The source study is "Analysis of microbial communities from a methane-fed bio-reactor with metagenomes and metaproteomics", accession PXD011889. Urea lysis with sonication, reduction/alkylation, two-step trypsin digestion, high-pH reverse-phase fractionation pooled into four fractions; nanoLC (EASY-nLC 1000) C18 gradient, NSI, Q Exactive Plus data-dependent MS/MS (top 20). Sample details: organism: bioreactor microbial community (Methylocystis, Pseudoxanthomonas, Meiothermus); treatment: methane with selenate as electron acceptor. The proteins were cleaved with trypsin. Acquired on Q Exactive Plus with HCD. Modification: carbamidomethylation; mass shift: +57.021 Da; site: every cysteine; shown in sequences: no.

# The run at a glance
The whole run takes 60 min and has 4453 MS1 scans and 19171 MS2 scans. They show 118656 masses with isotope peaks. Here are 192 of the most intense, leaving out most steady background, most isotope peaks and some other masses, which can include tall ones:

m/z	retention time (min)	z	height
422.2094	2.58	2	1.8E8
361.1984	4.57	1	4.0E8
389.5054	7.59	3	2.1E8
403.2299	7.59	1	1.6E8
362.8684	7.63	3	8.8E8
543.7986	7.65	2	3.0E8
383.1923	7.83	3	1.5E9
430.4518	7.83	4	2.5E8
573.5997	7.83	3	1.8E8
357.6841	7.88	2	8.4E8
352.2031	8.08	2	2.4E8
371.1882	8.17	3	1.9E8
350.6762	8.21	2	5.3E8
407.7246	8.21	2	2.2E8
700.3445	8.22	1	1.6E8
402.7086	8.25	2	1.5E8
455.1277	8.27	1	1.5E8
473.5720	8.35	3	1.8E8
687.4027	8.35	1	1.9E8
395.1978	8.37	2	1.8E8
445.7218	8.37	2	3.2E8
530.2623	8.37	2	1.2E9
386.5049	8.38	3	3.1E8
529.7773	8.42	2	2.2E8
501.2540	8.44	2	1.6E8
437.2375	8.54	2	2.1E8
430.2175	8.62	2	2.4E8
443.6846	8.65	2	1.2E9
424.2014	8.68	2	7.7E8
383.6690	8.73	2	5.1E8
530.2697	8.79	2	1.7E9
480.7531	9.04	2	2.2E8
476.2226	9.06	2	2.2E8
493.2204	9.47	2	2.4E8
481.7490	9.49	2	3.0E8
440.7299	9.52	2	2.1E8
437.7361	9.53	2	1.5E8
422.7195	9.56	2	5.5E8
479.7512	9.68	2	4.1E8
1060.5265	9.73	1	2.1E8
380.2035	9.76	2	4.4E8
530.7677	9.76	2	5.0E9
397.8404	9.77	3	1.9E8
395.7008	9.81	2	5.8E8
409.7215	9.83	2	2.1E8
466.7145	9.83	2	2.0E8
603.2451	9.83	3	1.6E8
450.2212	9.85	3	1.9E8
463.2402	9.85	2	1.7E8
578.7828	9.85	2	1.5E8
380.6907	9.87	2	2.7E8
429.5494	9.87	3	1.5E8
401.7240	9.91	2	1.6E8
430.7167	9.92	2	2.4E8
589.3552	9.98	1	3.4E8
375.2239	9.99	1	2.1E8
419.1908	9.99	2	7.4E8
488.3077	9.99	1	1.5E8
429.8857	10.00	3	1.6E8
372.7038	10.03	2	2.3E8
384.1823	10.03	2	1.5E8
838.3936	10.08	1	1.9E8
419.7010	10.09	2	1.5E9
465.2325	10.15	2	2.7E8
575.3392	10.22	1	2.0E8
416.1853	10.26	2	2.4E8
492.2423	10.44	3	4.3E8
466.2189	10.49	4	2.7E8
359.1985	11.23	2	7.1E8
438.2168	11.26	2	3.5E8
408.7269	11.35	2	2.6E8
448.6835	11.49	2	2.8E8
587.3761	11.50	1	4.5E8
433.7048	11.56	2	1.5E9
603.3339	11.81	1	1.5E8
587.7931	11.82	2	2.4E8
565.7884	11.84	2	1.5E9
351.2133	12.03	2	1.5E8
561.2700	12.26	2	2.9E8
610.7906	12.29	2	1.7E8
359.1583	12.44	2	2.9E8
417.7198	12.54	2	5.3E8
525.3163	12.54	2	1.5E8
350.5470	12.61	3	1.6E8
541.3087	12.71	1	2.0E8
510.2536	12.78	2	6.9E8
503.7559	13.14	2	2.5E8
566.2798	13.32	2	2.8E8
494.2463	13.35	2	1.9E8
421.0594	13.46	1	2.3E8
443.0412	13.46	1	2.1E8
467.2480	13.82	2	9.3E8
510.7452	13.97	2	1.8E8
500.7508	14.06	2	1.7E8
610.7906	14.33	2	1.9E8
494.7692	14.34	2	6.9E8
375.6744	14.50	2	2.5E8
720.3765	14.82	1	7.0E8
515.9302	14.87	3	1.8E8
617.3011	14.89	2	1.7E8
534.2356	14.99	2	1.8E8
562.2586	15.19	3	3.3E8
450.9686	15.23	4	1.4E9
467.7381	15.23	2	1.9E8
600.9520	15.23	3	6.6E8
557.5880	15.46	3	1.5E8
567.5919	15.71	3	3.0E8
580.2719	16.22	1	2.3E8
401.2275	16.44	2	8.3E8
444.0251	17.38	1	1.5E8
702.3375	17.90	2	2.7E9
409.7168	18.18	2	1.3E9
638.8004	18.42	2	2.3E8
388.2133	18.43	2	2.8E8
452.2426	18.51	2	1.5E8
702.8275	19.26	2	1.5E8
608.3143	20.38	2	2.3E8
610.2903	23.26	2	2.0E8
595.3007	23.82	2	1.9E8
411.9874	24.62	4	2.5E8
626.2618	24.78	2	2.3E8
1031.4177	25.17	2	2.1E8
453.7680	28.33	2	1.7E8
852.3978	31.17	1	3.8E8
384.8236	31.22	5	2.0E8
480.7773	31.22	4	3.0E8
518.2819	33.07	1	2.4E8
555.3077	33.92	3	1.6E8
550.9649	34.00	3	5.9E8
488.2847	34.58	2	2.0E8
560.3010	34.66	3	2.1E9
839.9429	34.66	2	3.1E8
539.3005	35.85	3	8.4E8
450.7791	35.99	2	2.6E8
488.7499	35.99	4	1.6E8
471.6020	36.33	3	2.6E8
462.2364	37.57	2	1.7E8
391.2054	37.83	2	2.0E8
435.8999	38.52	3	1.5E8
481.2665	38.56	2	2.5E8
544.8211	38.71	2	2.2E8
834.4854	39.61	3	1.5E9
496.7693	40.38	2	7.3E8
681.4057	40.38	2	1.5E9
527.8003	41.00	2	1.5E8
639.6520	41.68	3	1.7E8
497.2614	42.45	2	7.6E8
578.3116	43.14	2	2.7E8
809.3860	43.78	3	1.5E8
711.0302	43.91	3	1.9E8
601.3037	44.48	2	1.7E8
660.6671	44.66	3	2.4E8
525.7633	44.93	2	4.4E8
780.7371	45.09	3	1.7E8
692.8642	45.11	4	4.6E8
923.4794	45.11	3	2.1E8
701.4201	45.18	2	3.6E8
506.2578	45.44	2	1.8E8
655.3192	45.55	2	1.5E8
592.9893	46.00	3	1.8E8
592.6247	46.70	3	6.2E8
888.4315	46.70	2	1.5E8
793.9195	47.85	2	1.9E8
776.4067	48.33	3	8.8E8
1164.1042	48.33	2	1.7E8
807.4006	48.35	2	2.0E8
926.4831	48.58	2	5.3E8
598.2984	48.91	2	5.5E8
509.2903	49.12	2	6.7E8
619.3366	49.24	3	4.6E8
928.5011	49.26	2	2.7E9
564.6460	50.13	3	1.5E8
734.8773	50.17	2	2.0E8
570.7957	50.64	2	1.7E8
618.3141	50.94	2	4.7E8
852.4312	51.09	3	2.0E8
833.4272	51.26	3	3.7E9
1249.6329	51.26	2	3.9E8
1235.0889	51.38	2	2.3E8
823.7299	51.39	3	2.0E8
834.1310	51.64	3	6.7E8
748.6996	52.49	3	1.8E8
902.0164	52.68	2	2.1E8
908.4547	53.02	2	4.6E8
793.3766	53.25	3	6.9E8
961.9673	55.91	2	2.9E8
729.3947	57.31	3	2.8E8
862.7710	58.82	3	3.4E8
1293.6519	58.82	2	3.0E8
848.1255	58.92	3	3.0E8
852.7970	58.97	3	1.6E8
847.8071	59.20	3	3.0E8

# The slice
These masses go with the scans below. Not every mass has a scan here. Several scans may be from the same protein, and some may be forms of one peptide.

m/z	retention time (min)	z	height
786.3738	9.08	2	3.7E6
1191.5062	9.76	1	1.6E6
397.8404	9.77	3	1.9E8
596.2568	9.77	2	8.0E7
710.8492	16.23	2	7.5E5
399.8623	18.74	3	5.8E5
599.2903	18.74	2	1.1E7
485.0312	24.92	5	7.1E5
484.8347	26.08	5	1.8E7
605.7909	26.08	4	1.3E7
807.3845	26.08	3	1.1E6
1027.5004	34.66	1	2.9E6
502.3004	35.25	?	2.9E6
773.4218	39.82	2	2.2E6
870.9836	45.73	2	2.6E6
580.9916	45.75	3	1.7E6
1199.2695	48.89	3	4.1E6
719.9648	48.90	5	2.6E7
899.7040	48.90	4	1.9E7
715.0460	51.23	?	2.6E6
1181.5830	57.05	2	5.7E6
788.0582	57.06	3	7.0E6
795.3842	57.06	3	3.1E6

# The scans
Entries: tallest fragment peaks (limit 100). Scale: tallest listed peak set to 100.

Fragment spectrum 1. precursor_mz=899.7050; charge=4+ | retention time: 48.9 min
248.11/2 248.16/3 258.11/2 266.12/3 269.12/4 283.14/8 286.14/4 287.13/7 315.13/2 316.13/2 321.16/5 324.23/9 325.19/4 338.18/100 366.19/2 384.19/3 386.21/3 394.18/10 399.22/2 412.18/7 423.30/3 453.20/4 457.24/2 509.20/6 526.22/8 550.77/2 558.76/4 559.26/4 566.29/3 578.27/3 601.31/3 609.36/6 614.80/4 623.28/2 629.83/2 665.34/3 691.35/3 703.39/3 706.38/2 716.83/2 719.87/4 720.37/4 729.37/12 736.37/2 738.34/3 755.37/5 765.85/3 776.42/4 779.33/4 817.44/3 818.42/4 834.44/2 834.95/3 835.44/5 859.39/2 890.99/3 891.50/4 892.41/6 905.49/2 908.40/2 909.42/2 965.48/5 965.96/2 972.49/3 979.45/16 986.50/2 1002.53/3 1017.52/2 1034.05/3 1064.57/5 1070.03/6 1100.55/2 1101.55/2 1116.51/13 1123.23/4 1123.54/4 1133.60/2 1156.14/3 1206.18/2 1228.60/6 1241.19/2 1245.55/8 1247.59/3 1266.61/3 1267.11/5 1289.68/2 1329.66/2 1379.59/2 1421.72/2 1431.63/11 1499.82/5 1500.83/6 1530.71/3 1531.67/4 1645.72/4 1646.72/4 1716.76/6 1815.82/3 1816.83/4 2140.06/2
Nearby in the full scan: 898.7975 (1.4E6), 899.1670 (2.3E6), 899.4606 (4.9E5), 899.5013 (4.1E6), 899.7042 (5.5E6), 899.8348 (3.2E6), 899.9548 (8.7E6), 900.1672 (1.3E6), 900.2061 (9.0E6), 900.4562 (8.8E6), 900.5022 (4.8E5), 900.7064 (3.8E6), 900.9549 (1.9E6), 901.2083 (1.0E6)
Explained peaks: y2 338.18, y3 453.20, y4 566.29, y6 892.41, y7 979.45, y8 1116.51, y8(2+) 558.76, y9 1245.55, y9(2+) 623.28, y10 1431.63, y11 1530.71, y11(2+) 765.85, y12 1645.72, y13 1716.76, y14 1815.82, y14(2+) 908.40, y17(2+) 1070.03, y21(2+) 1266.61, b7 755.37, b10 1064.57, b11(2+) 601.31, b12(2+) 629.83, b13(2+) 665.34, b14(2+) 729.37, b16(2+) 834.44, b17(2+) 890.99, y2-NH3 321.16, b7-NH3 738.34, b14-H2O(2+) 720.37, internal HGA 266.12, internal PNA 283.14, internal VAD 286.14, internal NAE 315.13, internal WE 316.13, internal PLL 324.23, internal NPL 325.19, internal TPNA 384.19, internal HGAQ 394.18, internal LVAD 399.22, internal PNAE 412.18, internal PLLV 423.30, internal PNAEN 526.22, internal PLLVAD 609.36, y8(2+) M+1 559.26, b16(2+) M+1 834.95, b17(2+) M+1 891.50, y21(2+) M+1 1267.11, y12 M+1 1646.72, y14 M+1 1816.83
ID: KTPNAENPLVHGAQPLLVADVWEHSYYIDYR
How sure: near certain

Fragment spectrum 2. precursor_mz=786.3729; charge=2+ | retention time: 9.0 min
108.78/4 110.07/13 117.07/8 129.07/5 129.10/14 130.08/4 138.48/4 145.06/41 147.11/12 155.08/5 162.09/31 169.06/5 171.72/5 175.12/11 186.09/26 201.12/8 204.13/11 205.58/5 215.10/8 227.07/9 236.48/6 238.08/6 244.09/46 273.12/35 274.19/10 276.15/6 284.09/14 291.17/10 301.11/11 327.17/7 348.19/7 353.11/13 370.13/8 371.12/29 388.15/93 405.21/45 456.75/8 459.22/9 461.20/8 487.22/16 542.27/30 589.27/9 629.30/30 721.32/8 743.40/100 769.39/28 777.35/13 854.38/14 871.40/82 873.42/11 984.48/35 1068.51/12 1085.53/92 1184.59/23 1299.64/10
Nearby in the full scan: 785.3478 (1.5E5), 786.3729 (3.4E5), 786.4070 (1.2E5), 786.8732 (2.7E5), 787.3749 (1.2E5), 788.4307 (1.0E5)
Explained peaks: -
ID: no reliable match

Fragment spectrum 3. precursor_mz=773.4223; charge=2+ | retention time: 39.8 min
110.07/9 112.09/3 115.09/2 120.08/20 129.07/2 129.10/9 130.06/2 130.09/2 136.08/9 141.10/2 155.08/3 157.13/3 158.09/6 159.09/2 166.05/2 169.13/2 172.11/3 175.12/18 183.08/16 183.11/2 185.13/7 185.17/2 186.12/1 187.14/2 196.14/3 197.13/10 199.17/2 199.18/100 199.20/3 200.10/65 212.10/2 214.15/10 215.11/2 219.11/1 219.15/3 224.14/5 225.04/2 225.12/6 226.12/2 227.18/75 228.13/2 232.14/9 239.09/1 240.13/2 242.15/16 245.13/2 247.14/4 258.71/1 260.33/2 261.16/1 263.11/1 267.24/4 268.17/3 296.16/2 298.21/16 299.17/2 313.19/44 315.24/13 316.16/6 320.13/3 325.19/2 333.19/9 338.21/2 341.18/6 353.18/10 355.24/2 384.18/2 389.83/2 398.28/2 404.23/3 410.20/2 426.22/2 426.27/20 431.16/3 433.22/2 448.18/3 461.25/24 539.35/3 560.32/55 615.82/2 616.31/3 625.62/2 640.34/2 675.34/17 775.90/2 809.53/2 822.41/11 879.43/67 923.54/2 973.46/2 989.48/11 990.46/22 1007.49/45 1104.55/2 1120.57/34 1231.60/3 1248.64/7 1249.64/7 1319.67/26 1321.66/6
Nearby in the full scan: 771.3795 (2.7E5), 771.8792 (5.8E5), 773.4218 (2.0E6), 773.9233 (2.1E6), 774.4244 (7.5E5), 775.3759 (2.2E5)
Explained peaks: y1 175.12, y2 232.14, y3 333.19, y4 404.23, y5 461.25, y6 560.32, y7 675.34, y8 822.41, y9 879.43, y10 1007.49, y11 1120.57, y12 1248.64, y13 1319.67, b2 227.18, b3 298.21, b4 426.27, b5 539.35, y1-NH3 158.09, y2-NH3 215.11, y3-NH3 316.16, y10-H2O 989.48, y10-NH3 990.46, y12-NH3 1231.60, y12-H2O(2+) 615.82, y12-NH3(2+) 616.31, a2 199.18, a4 398.28, internal GA 129.07, internal IA-CO 157.13, internal AQ-CO 172.11, internal IA 185.13, internal AQ 200.10, internal QL-CO 214.15, internal VGA 228.13, internal QL 242.15, internal LQG 299.17, internal IAQ 313.19, internal QGFD 448.18, R-NH3 immonium 112.09, F immonium 120.08, y12 M+1 1249.64
ID: IIAQLQGFDVGATGR
How sure: near certain

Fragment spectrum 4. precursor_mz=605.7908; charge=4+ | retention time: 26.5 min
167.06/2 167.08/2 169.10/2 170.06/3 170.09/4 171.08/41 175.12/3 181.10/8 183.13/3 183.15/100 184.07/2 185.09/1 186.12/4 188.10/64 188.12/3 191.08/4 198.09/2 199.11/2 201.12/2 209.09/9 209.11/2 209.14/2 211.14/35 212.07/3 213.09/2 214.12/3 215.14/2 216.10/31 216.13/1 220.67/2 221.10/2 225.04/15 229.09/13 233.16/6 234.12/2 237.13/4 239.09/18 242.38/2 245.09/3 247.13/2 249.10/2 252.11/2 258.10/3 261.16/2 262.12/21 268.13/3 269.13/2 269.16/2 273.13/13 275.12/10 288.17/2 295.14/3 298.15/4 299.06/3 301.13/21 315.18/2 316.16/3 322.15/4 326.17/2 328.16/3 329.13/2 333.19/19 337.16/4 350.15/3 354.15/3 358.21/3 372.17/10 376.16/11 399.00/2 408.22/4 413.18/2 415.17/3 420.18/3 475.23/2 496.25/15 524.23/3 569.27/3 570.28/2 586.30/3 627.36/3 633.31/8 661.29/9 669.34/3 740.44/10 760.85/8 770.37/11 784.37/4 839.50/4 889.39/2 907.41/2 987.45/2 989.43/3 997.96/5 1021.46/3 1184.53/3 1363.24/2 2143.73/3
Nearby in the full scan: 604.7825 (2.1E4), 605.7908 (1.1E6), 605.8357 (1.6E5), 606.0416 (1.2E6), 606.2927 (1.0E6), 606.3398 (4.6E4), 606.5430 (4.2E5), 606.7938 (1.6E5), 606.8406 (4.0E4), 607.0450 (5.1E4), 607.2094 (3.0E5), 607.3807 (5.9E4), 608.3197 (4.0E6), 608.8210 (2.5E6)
Explained peaks: y2 333.19, y3 496.25, y4 633.31, y5 770.37, y7 1021.46, y8 1184.53, y9(2+) 661.29, y11(2+) 760.85, y15(2+) 997.96, b2 216.10, y2-H2O 315.18, y2-NH3 316.16, y15-NH3(2+) 989.43, b2-H2O 198.09, b3-H2O 295.14, b4-H2O 408.22, b6-H2O 669.34, b7-NH3 784.37, a2 188.10, internal NNV 328.16, internal AQH 337.16, internal PIF 358.21, internal FNN 376.16, internal HYN 415.17, internal FNNV 475.23, internal PIFNN 586.30
ID: NTPIFNNVAQHYNHHHYWK
How sure: near certain

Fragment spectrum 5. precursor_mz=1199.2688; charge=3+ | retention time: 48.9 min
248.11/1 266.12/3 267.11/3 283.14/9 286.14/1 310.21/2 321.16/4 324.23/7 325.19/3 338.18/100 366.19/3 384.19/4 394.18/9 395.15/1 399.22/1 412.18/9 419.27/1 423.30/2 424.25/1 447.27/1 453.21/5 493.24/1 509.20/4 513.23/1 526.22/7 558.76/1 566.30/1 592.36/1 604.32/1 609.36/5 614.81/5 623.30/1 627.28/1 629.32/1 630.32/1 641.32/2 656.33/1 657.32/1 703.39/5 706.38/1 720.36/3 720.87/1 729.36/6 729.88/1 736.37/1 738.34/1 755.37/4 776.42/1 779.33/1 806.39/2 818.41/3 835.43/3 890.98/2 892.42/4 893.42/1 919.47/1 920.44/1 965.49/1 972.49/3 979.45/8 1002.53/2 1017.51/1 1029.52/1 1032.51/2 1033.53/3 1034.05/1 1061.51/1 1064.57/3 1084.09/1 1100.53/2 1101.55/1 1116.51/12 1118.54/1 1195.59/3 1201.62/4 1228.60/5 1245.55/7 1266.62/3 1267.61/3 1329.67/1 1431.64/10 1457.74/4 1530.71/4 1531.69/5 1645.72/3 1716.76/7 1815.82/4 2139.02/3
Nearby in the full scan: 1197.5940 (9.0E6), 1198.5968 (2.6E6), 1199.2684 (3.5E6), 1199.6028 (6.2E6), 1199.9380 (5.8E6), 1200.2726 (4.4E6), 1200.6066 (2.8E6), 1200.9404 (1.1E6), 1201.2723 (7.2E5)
Same neutral mass as scan 1, at another charge and at about the same time. Shared peaks include that scan's y8(2+), y9, y10, y11, y12, y13, y14 and y21(2+).
Explained peaks: y2 338.18, y3 453.21, y4 566.30, y5 729.36, y6 892.42, y7 979.45, y8 1116.51, y8(2+) 558.76, y9 1245.55, y10 1431.64, y11 1530.71, y12 1645.72, y13 1716.76, y14 1815.82, y17 2139.02, y21(2+) 1266.62, b6 641.32, b7 755.37, b9 965.49, b10 1064.57, b11 1201.62, b13 1329.67, b14 1457.74, b17(2+) 890.98, y2-NH3 321.16, y17-NH3(2+) 1061.51, b7-NH3 738.34, b13-H2O(2+) 656.33, b14-NH3(2+) 720.87, internal HGA 266.12, internal EH 267.11, internal PNA 283.14, internal VAD 286.14, internal PLV 310.21, internal PLL 324.23, internal NPL 325.19, internal TPNA 384.19, internal HGAQ 394.18, internal LVAD 399.22, internal PNAE 412.18, internal PLLV 423.30, internal NPLV 424.25, internal PLVH 447.27, internal PNAEN 526.22, internal PLLVAD 609.36
ID: KTPNAENPLVHGAQPLLVADVWEHSYYIDYR
How sure: near certain

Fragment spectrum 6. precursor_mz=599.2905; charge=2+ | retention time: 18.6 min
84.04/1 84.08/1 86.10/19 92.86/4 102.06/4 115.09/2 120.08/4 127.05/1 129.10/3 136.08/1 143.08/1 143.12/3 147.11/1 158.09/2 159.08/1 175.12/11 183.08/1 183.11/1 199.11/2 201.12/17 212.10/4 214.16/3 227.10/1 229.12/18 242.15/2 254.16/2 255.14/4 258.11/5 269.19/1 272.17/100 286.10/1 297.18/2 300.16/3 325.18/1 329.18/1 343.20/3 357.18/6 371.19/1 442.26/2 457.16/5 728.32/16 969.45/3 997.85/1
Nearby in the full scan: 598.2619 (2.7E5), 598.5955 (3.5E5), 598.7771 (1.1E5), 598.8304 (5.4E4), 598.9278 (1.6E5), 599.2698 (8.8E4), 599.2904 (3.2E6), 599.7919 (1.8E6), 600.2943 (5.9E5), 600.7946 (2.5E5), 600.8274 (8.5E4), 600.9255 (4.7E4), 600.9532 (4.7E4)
Explained peaks: y1 175.12, y2 272.17, y6 728.32, y9 969.45, b2 229.12, b3 300.16, b4 357.18, y1-NH3 158.09, y2-H2O 254.16, y2-NH3 255.14, a2 201.12, a4 329.18, internal PE-CO 199.11, internal PE 227.10, internal AGI 242.15, internal EAG 258.11, internal EAGI 371.19, internal PEDD 457.16, E-H2O immonium 84.04, L/I immonium 86.10, E immonium 102.06
ID: VEAGIPEDDPR
How sure: near certain

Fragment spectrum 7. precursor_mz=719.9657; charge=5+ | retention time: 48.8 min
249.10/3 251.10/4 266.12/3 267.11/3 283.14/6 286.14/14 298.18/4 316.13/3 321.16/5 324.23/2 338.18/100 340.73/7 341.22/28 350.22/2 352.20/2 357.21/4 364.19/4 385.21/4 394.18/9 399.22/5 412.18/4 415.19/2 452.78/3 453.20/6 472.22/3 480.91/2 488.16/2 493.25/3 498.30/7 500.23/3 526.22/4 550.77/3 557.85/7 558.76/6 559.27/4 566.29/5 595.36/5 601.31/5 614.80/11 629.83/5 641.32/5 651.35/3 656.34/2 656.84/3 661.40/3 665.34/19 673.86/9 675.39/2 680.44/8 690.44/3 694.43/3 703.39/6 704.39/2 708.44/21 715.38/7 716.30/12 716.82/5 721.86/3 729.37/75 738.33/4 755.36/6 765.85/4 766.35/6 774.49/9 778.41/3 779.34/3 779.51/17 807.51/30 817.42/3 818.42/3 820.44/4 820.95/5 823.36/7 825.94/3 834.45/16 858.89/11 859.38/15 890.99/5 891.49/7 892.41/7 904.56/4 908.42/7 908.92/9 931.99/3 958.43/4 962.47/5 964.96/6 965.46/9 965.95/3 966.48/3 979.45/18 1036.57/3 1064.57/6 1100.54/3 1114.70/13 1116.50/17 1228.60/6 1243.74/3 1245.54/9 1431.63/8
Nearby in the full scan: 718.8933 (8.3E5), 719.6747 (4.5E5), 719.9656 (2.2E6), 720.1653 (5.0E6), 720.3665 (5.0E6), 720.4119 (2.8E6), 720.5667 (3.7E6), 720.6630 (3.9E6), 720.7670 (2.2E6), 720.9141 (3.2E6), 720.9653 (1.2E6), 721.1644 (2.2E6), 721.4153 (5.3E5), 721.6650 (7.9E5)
Same neutral mass as scan 1, in a different charge state and at about the same time. Shared peaks include that scan's y6, y7, y8, y8(2+), y9, y10, y11(2+) and y14(2+).
Explained peaks: y2 338.18, y3 453.20, y4 566.29, y6 892.41, y7 979.45, y8 1116.50, y8(2+) 558.76, y9 1245.54, y10 1431.63, y11(2+) 765.85, y12(2+) 823.36, y13(2+) 858.89, y14(2+) 908.42, y15(2+) 964.96, b6 641.32, b7 755.36, b10 1064.57, b11(2+) 601.31, b12(2+) 629.83, b13(2+) 665.34, b14(2+) 729.37, b16(2+) 834.45, b17(2+) 890.99, y2-NH3 321.16, b13-H2O(2+) 656.34, b13-NH3(2+) 656.84, b16-NH3(2+) 825.94, b18-NH3(2+) 931.99, a10 1036.57, internal EH-H2O 249.10, internal SY 251.10, internal HGA 266.12, internal EH 267.11, internal PNA 283.14, internal VAD 286.14, internal WE 316.13, internal PLL 324.23, internal LVH 350.22, internal VADV 385.21, internal HGAQ 394.18, internal LVAD 399.22, internal PNAE 412.18, internal ADVW 472.22, y11(2+) M+1 766.35, y13(2+) M+1 859.38, b17(2+) M+1 891.49, y14(2+) M+1 908.92, y15(2+) M+1 965.46
ID: KTPNAENPLVHGAQPLLVADVWEHSYYIDYR
How sure: near certain

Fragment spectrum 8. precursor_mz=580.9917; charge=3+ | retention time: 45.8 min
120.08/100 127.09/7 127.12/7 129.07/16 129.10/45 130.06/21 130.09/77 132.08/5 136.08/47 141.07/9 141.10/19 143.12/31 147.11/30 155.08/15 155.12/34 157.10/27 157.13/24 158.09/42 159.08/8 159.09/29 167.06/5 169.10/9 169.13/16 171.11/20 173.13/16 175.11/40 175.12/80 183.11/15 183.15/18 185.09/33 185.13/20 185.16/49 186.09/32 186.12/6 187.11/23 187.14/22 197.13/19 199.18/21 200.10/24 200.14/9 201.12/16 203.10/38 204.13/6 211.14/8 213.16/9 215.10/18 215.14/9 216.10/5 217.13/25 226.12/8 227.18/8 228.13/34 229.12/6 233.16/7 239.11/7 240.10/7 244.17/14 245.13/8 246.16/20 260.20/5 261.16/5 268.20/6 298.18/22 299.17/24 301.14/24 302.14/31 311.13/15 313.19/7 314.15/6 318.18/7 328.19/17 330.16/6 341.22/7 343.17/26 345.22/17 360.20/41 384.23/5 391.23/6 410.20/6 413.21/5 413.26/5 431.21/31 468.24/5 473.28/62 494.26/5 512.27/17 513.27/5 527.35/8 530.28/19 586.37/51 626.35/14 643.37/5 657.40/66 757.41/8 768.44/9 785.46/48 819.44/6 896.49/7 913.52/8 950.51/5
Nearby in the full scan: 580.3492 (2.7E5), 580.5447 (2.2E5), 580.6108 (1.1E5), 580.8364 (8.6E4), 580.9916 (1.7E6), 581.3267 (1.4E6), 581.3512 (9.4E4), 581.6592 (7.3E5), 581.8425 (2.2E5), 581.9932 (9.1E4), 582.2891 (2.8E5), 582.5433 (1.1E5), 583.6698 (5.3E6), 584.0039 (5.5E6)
Explained peaks: y1 175.12, y2 246.16, y3 360.20, y4 473.28, y5 586.37, y6 657.40, y7 785.46, y8 913.52, b2 203.10, b4 431.21, b5 530.28, b6 643.37, b7 757.41, y1-NH3 158.09, y3-NH3 343.17, y7-NH3 768.44, y8-NH3 896.49, b2-H2O 185.09, b3-H2O 298.18, b4-H2O 413.21, b5-H2O 512.27, a2 175.11, internal LNA 299.17, internal QAL 313.19, internal NAQ 314.15, internal LDV 328.19, internal LLN 341.22
ID: TTLDVLNAQQALLNAR
How sure: near certain

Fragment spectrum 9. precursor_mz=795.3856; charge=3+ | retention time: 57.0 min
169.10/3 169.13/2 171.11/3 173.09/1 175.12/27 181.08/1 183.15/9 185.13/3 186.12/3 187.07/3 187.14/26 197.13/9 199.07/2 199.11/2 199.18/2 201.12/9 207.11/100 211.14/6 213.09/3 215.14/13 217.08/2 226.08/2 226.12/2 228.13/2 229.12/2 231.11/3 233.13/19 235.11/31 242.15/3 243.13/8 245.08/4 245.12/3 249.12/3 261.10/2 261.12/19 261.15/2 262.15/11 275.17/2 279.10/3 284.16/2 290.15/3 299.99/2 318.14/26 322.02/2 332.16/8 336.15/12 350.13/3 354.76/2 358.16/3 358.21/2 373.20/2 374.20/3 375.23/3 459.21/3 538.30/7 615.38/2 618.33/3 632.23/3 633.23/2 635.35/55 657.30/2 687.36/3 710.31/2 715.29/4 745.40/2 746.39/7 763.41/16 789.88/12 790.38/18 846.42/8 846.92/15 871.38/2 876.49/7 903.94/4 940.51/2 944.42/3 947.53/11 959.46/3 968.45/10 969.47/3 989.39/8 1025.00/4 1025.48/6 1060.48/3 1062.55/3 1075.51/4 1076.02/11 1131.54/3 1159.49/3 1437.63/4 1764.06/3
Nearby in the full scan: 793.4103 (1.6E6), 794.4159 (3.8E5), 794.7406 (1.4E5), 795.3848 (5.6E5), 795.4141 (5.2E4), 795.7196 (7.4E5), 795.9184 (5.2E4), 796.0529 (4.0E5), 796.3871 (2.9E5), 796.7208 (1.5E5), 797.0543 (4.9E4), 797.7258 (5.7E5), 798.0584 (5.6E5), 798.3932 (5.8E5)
Explained peaks: y1 175.12, y2 262.15, y3 375.23, y4 538.30, y5 635.35, y6 763.41, y7 876.49, y8 947.53, y13(2+) 789.88, y14(2+) 846.42, y15(2+) 903.94, y16(2+) 968.45, y17(2+) 1025.00, b2 235.11, b3 336.15, y2-NH3 245.12, y3-NH3 358.21, y5-NH3 618.33, y6-H2O 745.40, y6-H2O(2+) 373.20, b3-H2O 318.14, a2 207.11, internal LP-CO 183.15, internal AL 185.13, internal TL-CO 187.14, internal TL-H2O 197.13, internal LS 201.12, internal LP 211.14, internal TL 215.14, internal ED-CO 217.08, internal QP 226.12, internal DL 229.12, internal FT-H2O 231.11, internal PY-CO 233.13, internal LQ 242.15, internal LE 243.13, internal ED 245.08, internal FT 249.12, internal PY 261.12, internal PYA 332.16, internal LED 358.16, internal LPY 374.20, internal TLED 459.21, internal PYAYD(na) 632.23, y13(2+) M+1 790.38, y14(2+) M+1 846.92
ID: SFTLEDLPYAYDALQPYLSR and a sodium ion in place of a proton (+21.982 Da), position not fixed by the fragments
How sure: very likely

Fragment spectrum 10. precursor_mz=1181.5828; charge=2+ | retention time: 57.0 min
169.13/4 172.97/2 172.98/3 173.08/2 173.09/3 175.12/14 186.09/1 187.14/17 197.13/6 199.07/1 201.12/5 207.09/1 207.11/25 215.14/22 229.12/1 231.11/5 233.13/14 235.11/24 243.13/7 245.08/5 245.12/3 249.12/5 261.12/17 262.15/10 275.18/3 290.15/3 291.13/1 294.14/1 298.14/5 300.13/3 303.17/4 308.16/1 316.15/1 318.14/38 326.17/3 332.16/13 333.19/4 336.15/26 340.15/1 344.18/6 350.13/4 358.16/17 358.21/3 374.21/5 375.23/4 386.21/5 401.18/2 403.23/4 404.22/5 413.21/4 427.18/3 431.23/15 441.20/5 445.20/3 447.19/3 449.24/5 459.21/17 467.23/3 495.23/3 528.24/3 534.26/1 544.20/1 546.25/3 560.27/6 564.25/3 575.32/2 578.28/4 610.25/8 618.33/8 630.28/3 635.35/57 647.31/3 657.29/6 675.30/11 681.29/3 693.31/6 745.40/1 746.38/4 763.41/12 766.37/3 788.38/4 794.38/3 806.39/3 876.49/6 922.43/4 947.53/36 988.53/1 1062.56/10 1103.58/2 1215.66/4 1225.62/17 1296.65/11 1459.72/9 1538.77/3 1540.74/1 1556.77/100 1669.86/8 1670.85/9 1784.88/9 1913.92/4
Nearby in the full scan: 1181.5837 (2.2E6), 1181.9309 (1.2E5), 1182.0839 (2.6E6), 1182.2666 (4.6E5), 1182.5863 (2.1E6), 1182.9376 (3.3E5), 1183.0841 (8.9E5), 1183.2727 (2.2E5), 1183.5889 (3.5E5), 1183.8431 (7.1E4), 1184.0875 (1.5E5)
Relative to scan 9, the neutral mass is about 21.98 Da lighter. Recurring here: scan 9's b3, y1, y2, y3, y5, y6, y7 and y8.
Explained peaks: y1 175.12, y2 262.15, y3 375.23, y5 635.35, y6 763.41, y7 876.49, y8 947.53, y9 1062.56, y10 1225.62, y11 1296.65, y12 1459.72, y13 1556.77, y14 1669.86, y15 1784.88, y16 1913.92, b2 235.11, b3 336.15, b4 449.24, b5 578.28, b6 693.31, b7 806.39, y2-NH3 245.12, y3-NH3 358.21, y5-NH3 618.33, y6-H2O 745.40, y6-NH3 746.38, y13-H2O 1538.77, b3-H2O 318.14, b4-H2O 431.23, b5-H2O 560.27, b6-H2O 675.30, b7-H2O 788.38, a2 207.11, a3 308.16, internal TL-CO 187.14, internal TL-H2O 197.13, internal LS 201.12, internal TL 215.14, internal DL 229.12, internal FT-H2O 231.11, internal PY-CO 233.13, internal LE 243.13, internal ED 245.08, internal FT 249.12, internal PY 261.12, internal DLP 326.17, internal PYA 332.16, internal LED-H2O 340.15, internal TLE 344.18, internal AYD 350.13, internal LED 358.16, internal LPY 374.21, internal TLED 459.21, internal PYAY 495.23, internal PYAYD 610.25, internal PYAYDA 681.29, y14 M+1 1670.85
ID: SFTLEDLPYAYDALQPYLSR
How sure: near certain

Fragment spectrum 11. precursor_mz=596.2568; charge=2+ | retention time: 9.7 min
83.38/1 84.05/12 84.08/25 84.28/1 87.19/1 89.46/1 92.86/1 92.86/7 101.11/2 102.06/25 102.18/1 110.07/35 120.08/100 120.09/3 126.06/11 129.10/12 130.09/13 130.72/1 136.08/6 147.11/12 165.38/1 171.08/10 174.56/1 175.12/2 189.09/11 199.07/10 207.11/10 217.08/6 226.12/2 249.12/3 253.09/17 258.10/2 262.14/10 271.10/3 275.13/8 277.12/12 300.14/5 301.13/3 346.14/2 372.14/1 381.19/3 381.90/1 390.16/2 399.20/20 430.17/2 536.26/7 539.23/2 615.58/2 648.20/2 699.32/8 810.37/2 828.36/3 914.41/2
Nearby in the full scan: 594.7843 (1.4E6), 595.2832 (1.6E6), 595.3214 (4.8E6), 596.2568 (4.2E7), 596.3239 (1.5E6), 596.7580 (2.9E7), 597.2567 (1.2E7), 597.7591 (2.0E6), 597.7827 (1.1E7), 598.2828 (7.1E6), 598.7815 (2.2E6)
Explained peaks: y1 147.11, y2 262.14, y3 399.20, y4 536.26, y5 699.32, y6 828.36, b2 217.08, y1-H2O 129.10, y1-NH3 130.09, y3-H2O 381.19, b2-H2O 199.07, b3-H2O 346.14, a1 102.06, a2 189.09, internal FE-CO 249.12, internal HD 253.09, internal HH 275.13, internal FE 277.12, internal YH 301.13, internal EYH 430.17, E-H2O immonium 84.05, K-NH3 immonium 84.08, K immonium 101.11, H immonium 110.07, F immonium 120.08, Y immonium 136.08
ID: ESFEYHHDK
How sure: near certain

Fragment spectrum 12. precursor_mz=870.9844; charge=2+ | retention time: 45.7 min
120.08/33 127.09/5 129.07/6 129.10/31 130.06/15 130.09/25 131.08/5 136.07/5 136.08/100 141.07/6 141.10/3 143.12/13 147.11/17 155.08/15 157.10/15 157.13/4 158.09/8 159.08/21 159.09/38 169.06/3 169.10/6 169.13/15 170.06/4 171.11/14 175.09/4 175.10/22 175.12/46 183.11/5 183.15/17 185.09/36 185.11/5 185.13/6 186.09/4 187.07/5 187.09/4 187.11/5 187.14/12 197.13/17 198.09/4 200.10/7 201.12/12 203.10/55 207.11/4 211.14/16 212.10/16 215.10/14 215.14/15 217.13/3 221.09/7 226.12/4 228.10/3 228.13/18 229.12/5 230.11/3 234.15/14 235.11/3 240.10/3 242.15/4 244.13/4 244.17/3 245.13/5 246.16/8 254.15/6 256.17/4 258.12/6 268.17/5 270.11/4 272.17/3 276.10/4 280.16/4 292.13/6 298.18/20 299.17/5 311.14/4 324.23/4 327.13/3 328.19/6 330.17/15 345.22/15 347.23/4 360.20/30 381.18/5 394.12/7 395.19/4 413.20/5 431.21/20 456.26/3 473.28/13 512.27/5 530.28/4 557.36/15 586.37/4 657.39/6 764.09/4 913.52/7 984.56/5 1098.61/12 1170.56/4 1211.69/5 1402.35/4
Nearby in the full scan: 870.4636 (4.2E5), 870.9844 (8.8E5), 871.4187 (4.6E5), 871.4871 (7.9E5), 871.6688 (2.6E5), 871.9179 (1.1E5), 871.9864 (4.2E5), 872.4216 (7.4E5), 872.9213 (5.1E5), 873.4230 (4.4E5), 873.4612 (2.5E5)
The same neutral mass as scan 8, in a different charge state and at about the same time. The peaks in common include that scan's b5, y1, y2, y3, y4, y5, y6 and y8.
Explained peaks: y1 175.12, y2 246.16, y3 360.20, y4 473.28, y5 586.37, y6 657.39, y8 913.52, y9 984.56, y10 1098.61, y11 1211.69, b2 203.10, b4 431.21, b5 530.28, y1-NH3 158.09, y4-NH3 456.26, b2-H2O 185.09, b3-H2O 298.18, b4-H2O 413.20, b5-H2O 512.27, a2 175.10, internal LNA 299.17, internal TLD 330.17
ID: TTLDVLNAQQALLNAR
How sure: near certain

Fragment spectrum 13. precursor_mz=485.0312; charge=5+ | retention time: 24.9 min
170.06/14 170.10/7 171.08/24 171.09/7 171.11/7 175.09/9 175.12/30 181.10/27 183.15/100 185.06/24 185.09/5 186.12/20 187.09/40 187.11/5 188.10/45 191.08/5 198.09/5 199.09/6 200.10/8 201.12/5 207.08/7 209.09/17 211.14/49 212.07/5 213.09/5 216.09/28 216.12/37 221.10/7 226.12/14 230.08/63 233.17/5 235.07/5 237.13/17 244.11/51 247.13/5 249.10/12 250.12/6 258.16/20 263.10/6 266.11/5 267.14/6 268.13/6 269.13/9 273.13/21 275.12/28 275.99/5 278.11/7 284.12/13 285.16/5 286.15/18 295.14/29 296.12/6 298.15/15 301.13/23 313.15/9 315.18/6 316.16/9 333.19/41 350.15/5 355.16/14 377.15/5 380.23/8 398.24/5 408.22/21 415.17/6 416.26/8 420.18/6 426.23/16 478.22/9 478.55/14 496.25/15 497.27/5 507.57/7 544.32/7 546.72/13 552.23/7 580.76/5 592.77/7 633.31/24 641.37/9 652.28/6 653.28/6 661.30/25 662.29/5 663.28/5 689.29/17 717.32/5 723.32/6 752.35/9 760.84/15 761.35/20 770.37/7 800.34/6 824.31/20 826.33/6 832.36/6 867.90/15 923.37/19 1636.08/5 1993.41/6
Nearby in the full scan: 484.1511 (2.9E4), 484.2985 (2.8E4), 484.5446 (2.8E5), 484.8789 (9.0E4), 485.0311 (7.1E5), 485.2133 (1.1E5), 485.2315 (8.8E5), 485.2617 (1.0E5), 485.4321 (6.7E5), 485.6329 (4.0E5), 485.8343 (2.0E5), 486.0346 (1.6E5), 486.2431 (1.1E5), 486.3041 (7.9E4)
Relative to scan 4, the neutral mass is about 0.99 Da heavier. The peaks in common include scan 4's b2, y2, y3, y4, y5, y9(2+) and y11(2+).
Explained peaks: y2 333.19, y3 496.25, y4 633.31, y5 770.37, y8(2+) 592.77, y9(2+) 661.30, y11(2+) 760.84, y11(3+) 507.57, y13(2+) 867.90, b2 216.09, b3 313.15, b4 426.23, y2-H2O 315.18, y2-NH3 316.16, y11-NH3(2+) 752.35, b2-H2O 198.09, b3-H2O 295.14, b3-NH3 296.12, b4-H2O 408.22, a2 188.10, a3 285.16, a4 398.24, internal HYN 415.17, internal HYNH 552.23, y11(2+) M+1 761.35
ID: NTPIFNN(deam)VAQHYNHHHYWK
How sure: likely
Lower-ranked matches: NTPIFN(deam)NVAQHYNHHHYWK [long shot]

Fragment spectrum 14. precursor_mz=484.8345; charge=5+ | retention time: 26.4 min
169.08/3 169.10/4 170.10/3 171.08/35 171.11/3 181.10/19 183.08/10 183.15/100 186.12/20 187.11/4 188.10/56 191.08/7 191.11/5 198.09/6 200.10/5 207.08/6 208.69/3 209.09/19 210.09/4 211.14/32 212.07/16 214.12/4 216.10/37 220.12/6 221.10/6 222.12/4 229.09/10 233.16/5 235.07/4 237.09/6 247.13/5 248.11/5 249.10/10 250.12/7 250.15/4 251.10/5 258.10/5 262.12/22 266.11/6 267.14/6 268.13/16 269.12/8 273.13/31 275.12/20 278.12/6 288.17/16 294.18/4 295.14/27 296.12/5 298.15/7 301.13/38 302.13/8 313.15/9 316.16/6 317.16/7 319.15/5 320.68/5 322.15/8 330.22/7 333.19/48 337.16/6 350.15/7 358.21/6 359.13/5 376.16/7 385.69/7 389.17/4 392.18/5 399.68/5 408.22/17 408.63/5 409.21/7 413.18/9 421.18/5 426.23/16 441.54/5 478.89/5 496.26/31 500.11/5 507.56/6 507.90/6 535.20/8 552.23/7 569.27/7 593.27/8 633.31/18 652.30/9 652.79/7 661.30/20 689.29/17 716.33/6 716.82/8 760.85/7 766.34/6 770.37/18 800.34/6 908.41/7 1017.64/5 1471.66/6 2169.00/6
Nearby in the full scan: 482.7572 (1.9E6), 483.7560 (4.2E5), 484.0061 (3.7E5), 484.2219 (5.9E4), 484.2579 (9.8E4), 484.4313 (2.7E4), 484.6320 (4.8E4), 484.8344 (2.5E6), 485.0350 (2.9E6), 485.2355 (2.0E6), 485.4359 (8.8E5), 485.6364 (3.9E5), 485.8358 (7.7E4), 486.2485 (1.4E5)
The same neutral mass as scan 4, in a different charge state and at about the same time. Recurring here: scan 4's b2, y2, y3, y4, y5, y9(2+) and y11(2+).
Explained peaks: y2 333.19, y3 496.26, y4 633.31, y4(2+) 317.16, y5 770.37, y5(2+) 385.69, y9(2+) 661.30, y11(2+) 760.85, y11(3+) 507.56, b2 216.10, b3 313.15, b4 426.23, y2-NH3 316.16, y9-NH3(2+) 652.79, y10-NH3(2+) 716.82, b2-H2O 198.09, b3-H2O 295.14, b3-NH3 296.12, b4-H2O 408.22, b4-NH3 409.21, a2 188.10, internal AQH 337.16, internal PIF 358.21, internal FNN 376.16, internal NHH 389.17, internal HYNH 552.23, y11(3+) M+1 507.90
ID: NTPIFNNVAQHYNHHHYWK
How sure: near certain

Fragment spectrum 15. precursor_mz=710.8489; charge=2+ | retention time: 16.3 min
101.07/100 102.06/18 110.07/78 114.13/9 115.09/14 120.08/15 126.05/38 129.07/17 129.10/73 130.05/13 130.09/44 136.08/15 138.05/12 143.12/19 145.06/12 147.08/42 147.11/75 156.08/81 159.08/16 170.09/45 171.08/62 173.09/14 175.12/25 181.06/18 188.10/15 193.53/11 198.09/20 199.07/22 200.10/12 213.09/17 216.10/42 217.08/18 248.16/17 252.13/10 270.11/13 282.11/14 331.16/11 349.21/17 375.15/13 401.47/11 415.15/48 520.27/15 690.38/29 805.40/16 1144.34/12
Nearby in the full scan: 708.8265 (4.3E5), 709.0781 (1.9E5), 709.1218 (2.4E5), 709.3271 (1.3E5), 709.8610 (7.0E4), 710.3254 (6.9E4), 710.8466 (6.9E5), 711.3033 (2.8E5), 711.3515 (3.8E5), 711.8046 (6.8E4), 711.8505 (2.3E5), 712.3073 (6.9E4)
Explained peaks: y1 147.11, y2 248.16, y3 349.21, y5 520.27, y7 690.38, y8 805.40, b2 216.10, y1-H2O 129.10, y1-NH3 130.09, b2-H2O 198.09, b2-NH3 199.07, b4-NH3 415.15, a1 101.07, a2 188.10, internal STDA 375.15
ID: QSTDALDAVGNTTK
How sure: near certain

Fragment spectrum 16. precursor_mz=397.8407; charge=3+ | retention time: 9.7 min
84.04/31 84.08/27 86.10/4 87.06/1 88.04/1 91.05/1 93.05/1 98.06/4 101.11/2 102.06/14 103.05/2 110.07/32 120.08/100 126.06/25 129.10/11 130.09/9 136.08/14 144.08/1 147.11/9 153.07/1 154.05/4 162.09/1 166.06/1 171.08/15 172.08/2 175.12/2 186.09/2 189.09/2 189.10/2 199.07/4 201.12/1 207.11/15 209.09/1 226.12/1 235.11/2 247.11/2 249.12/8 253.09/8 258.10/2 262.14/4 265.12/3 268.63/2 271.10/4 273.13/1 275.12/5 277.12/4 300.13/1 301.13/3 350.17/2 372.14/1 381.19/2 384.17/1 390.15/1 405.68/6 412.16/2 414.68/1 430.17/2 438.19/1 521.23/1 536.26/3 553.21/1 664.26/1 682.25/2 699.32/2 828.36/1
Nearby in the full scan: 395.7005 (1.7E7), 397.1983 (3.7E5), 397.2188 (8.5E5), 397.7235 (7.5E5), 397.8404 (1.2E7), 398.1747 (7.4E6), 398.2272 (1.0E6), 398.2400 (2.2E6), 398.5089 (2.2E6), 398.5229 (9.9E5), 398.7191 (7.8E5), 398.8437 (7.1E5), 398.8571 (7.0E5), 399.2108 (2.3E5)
The same neutral mass as scan 11, in a different charge state and at about the same time. Recurring here: scan 11's y1, y2, y4, y5 and y6.
Explained peaks: y1 147.11, y2 262.14, y4 536.26, y4(2+) 268.63, y5 699.32, y5(2+) 350.17, y6 828.36, y6(2+) 414.68, y1-H2O 129.10, y1-NH3 130.09, y3-H2O 381.19, y6-H2O(2+) 405.68, b2-H2O 199.07, a1 102.06, a2 189.09, internal FE-CO 249.12, internal HD 253.09, internal YH-CO 273.13, internal HH 275.12, internal FE 277.12, internal YH 301.13, internal HHD 390.15, internal EYH-H2O 412.16, internal EYH 430.17, internal YHH 438.19, internal YHHD 553.21, E-H2O immonium 84.04, K-NH3 immonium 84.08, D immonium 88.04, K immonium 101.11, H immonium 110.07, F immonium 120.08, Y immonium 136.08
ID: ESFEYHHDK
How sure: near certain

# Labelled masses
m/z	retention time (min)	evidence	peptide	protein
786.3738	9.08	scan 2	unknown	-
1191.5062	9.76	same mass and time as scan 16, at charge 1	ESFEYHHDK	sodF
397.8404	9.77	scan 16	ESFEYHHDK	sodF
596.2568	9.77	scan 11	ESFEYHHDK	sodF
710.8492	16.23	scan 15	QSTDALDAVGNTTK	hppA
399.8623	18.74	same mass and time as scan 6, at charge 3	VEAGIPEDDPR	hppA
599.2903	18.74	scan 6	VEAGIPEDDPR	hppA
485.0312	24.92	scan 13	NTPIFNN(deam)VAQHYNHHHYWK (uncertain)	sodF
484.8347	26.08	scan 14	NTPIFNNVAQHYNHHHYWK	sodF
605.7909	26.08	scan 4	NTPIFNNVAQHYNHHHYWK	sodF
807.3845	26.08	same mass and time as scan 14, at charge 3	NTPIFNNVAQHYNHHHYWK	sodF
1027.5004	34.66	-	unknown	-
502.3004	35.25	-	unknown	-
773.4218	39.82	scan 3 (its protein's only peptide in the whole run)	IIAQLQGFDVGATGR	Microcin C ABC transporter permease YejB (A0A9W6GU17) (rests on one peptide)
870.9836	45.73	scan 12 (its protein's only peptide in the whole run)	TTLDVLNAQQALLNAR	Channel protein TolC (A0A9W6GUK4) (rests on one peptide)
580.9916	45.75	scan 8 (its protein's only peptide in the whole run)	TTLDVLNAQQALLNAR	Channel protein TolC (A0A9W6GUK4) (rests on one peptide)
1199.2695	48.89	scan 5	KTPNAENPLVHGAQPLLVADVWEHSYYIDYR	sodF
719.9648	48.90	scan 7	KTPNAENPLVHGAQPLLVADVWEHSYYIDYR	sodF
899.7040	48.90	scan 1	KTPNAENPLVHGAQPLLVADVWEHSYYIDYR	sodF
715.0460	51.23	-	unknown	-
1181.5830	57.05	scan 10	SFTLEDLPYAYDALQPYLSR	sodF
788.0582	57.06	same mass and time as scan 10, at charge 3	SFTLEDLPYAYDALQPYLSR	sodF
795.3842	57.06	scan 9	SFTLEDLPYAYDALQPYLSR, carrying a sodium ion in place of a proton (+21.982 Da) at an undetermined site	sodF

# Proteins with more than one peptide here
- Scans 1, 4, 5, 7, 9, 10, 11, 13, 14 and 16: 4 peptides of Superoxide dismutase (sodF, A0A9W6GV72, Methylocystis echinoides). These scans cover residues 2-30, 64-82 and 140-170 of its 198 residues.
- Scans 6 and 15: 2 peptides of K(+)-insensitive pyrophosphate-energized proton pump (hppA, A0A9W6LRV1, Methylocystis echinoides). These scans cover residues 197-207 and 472-485 of its 730 residues.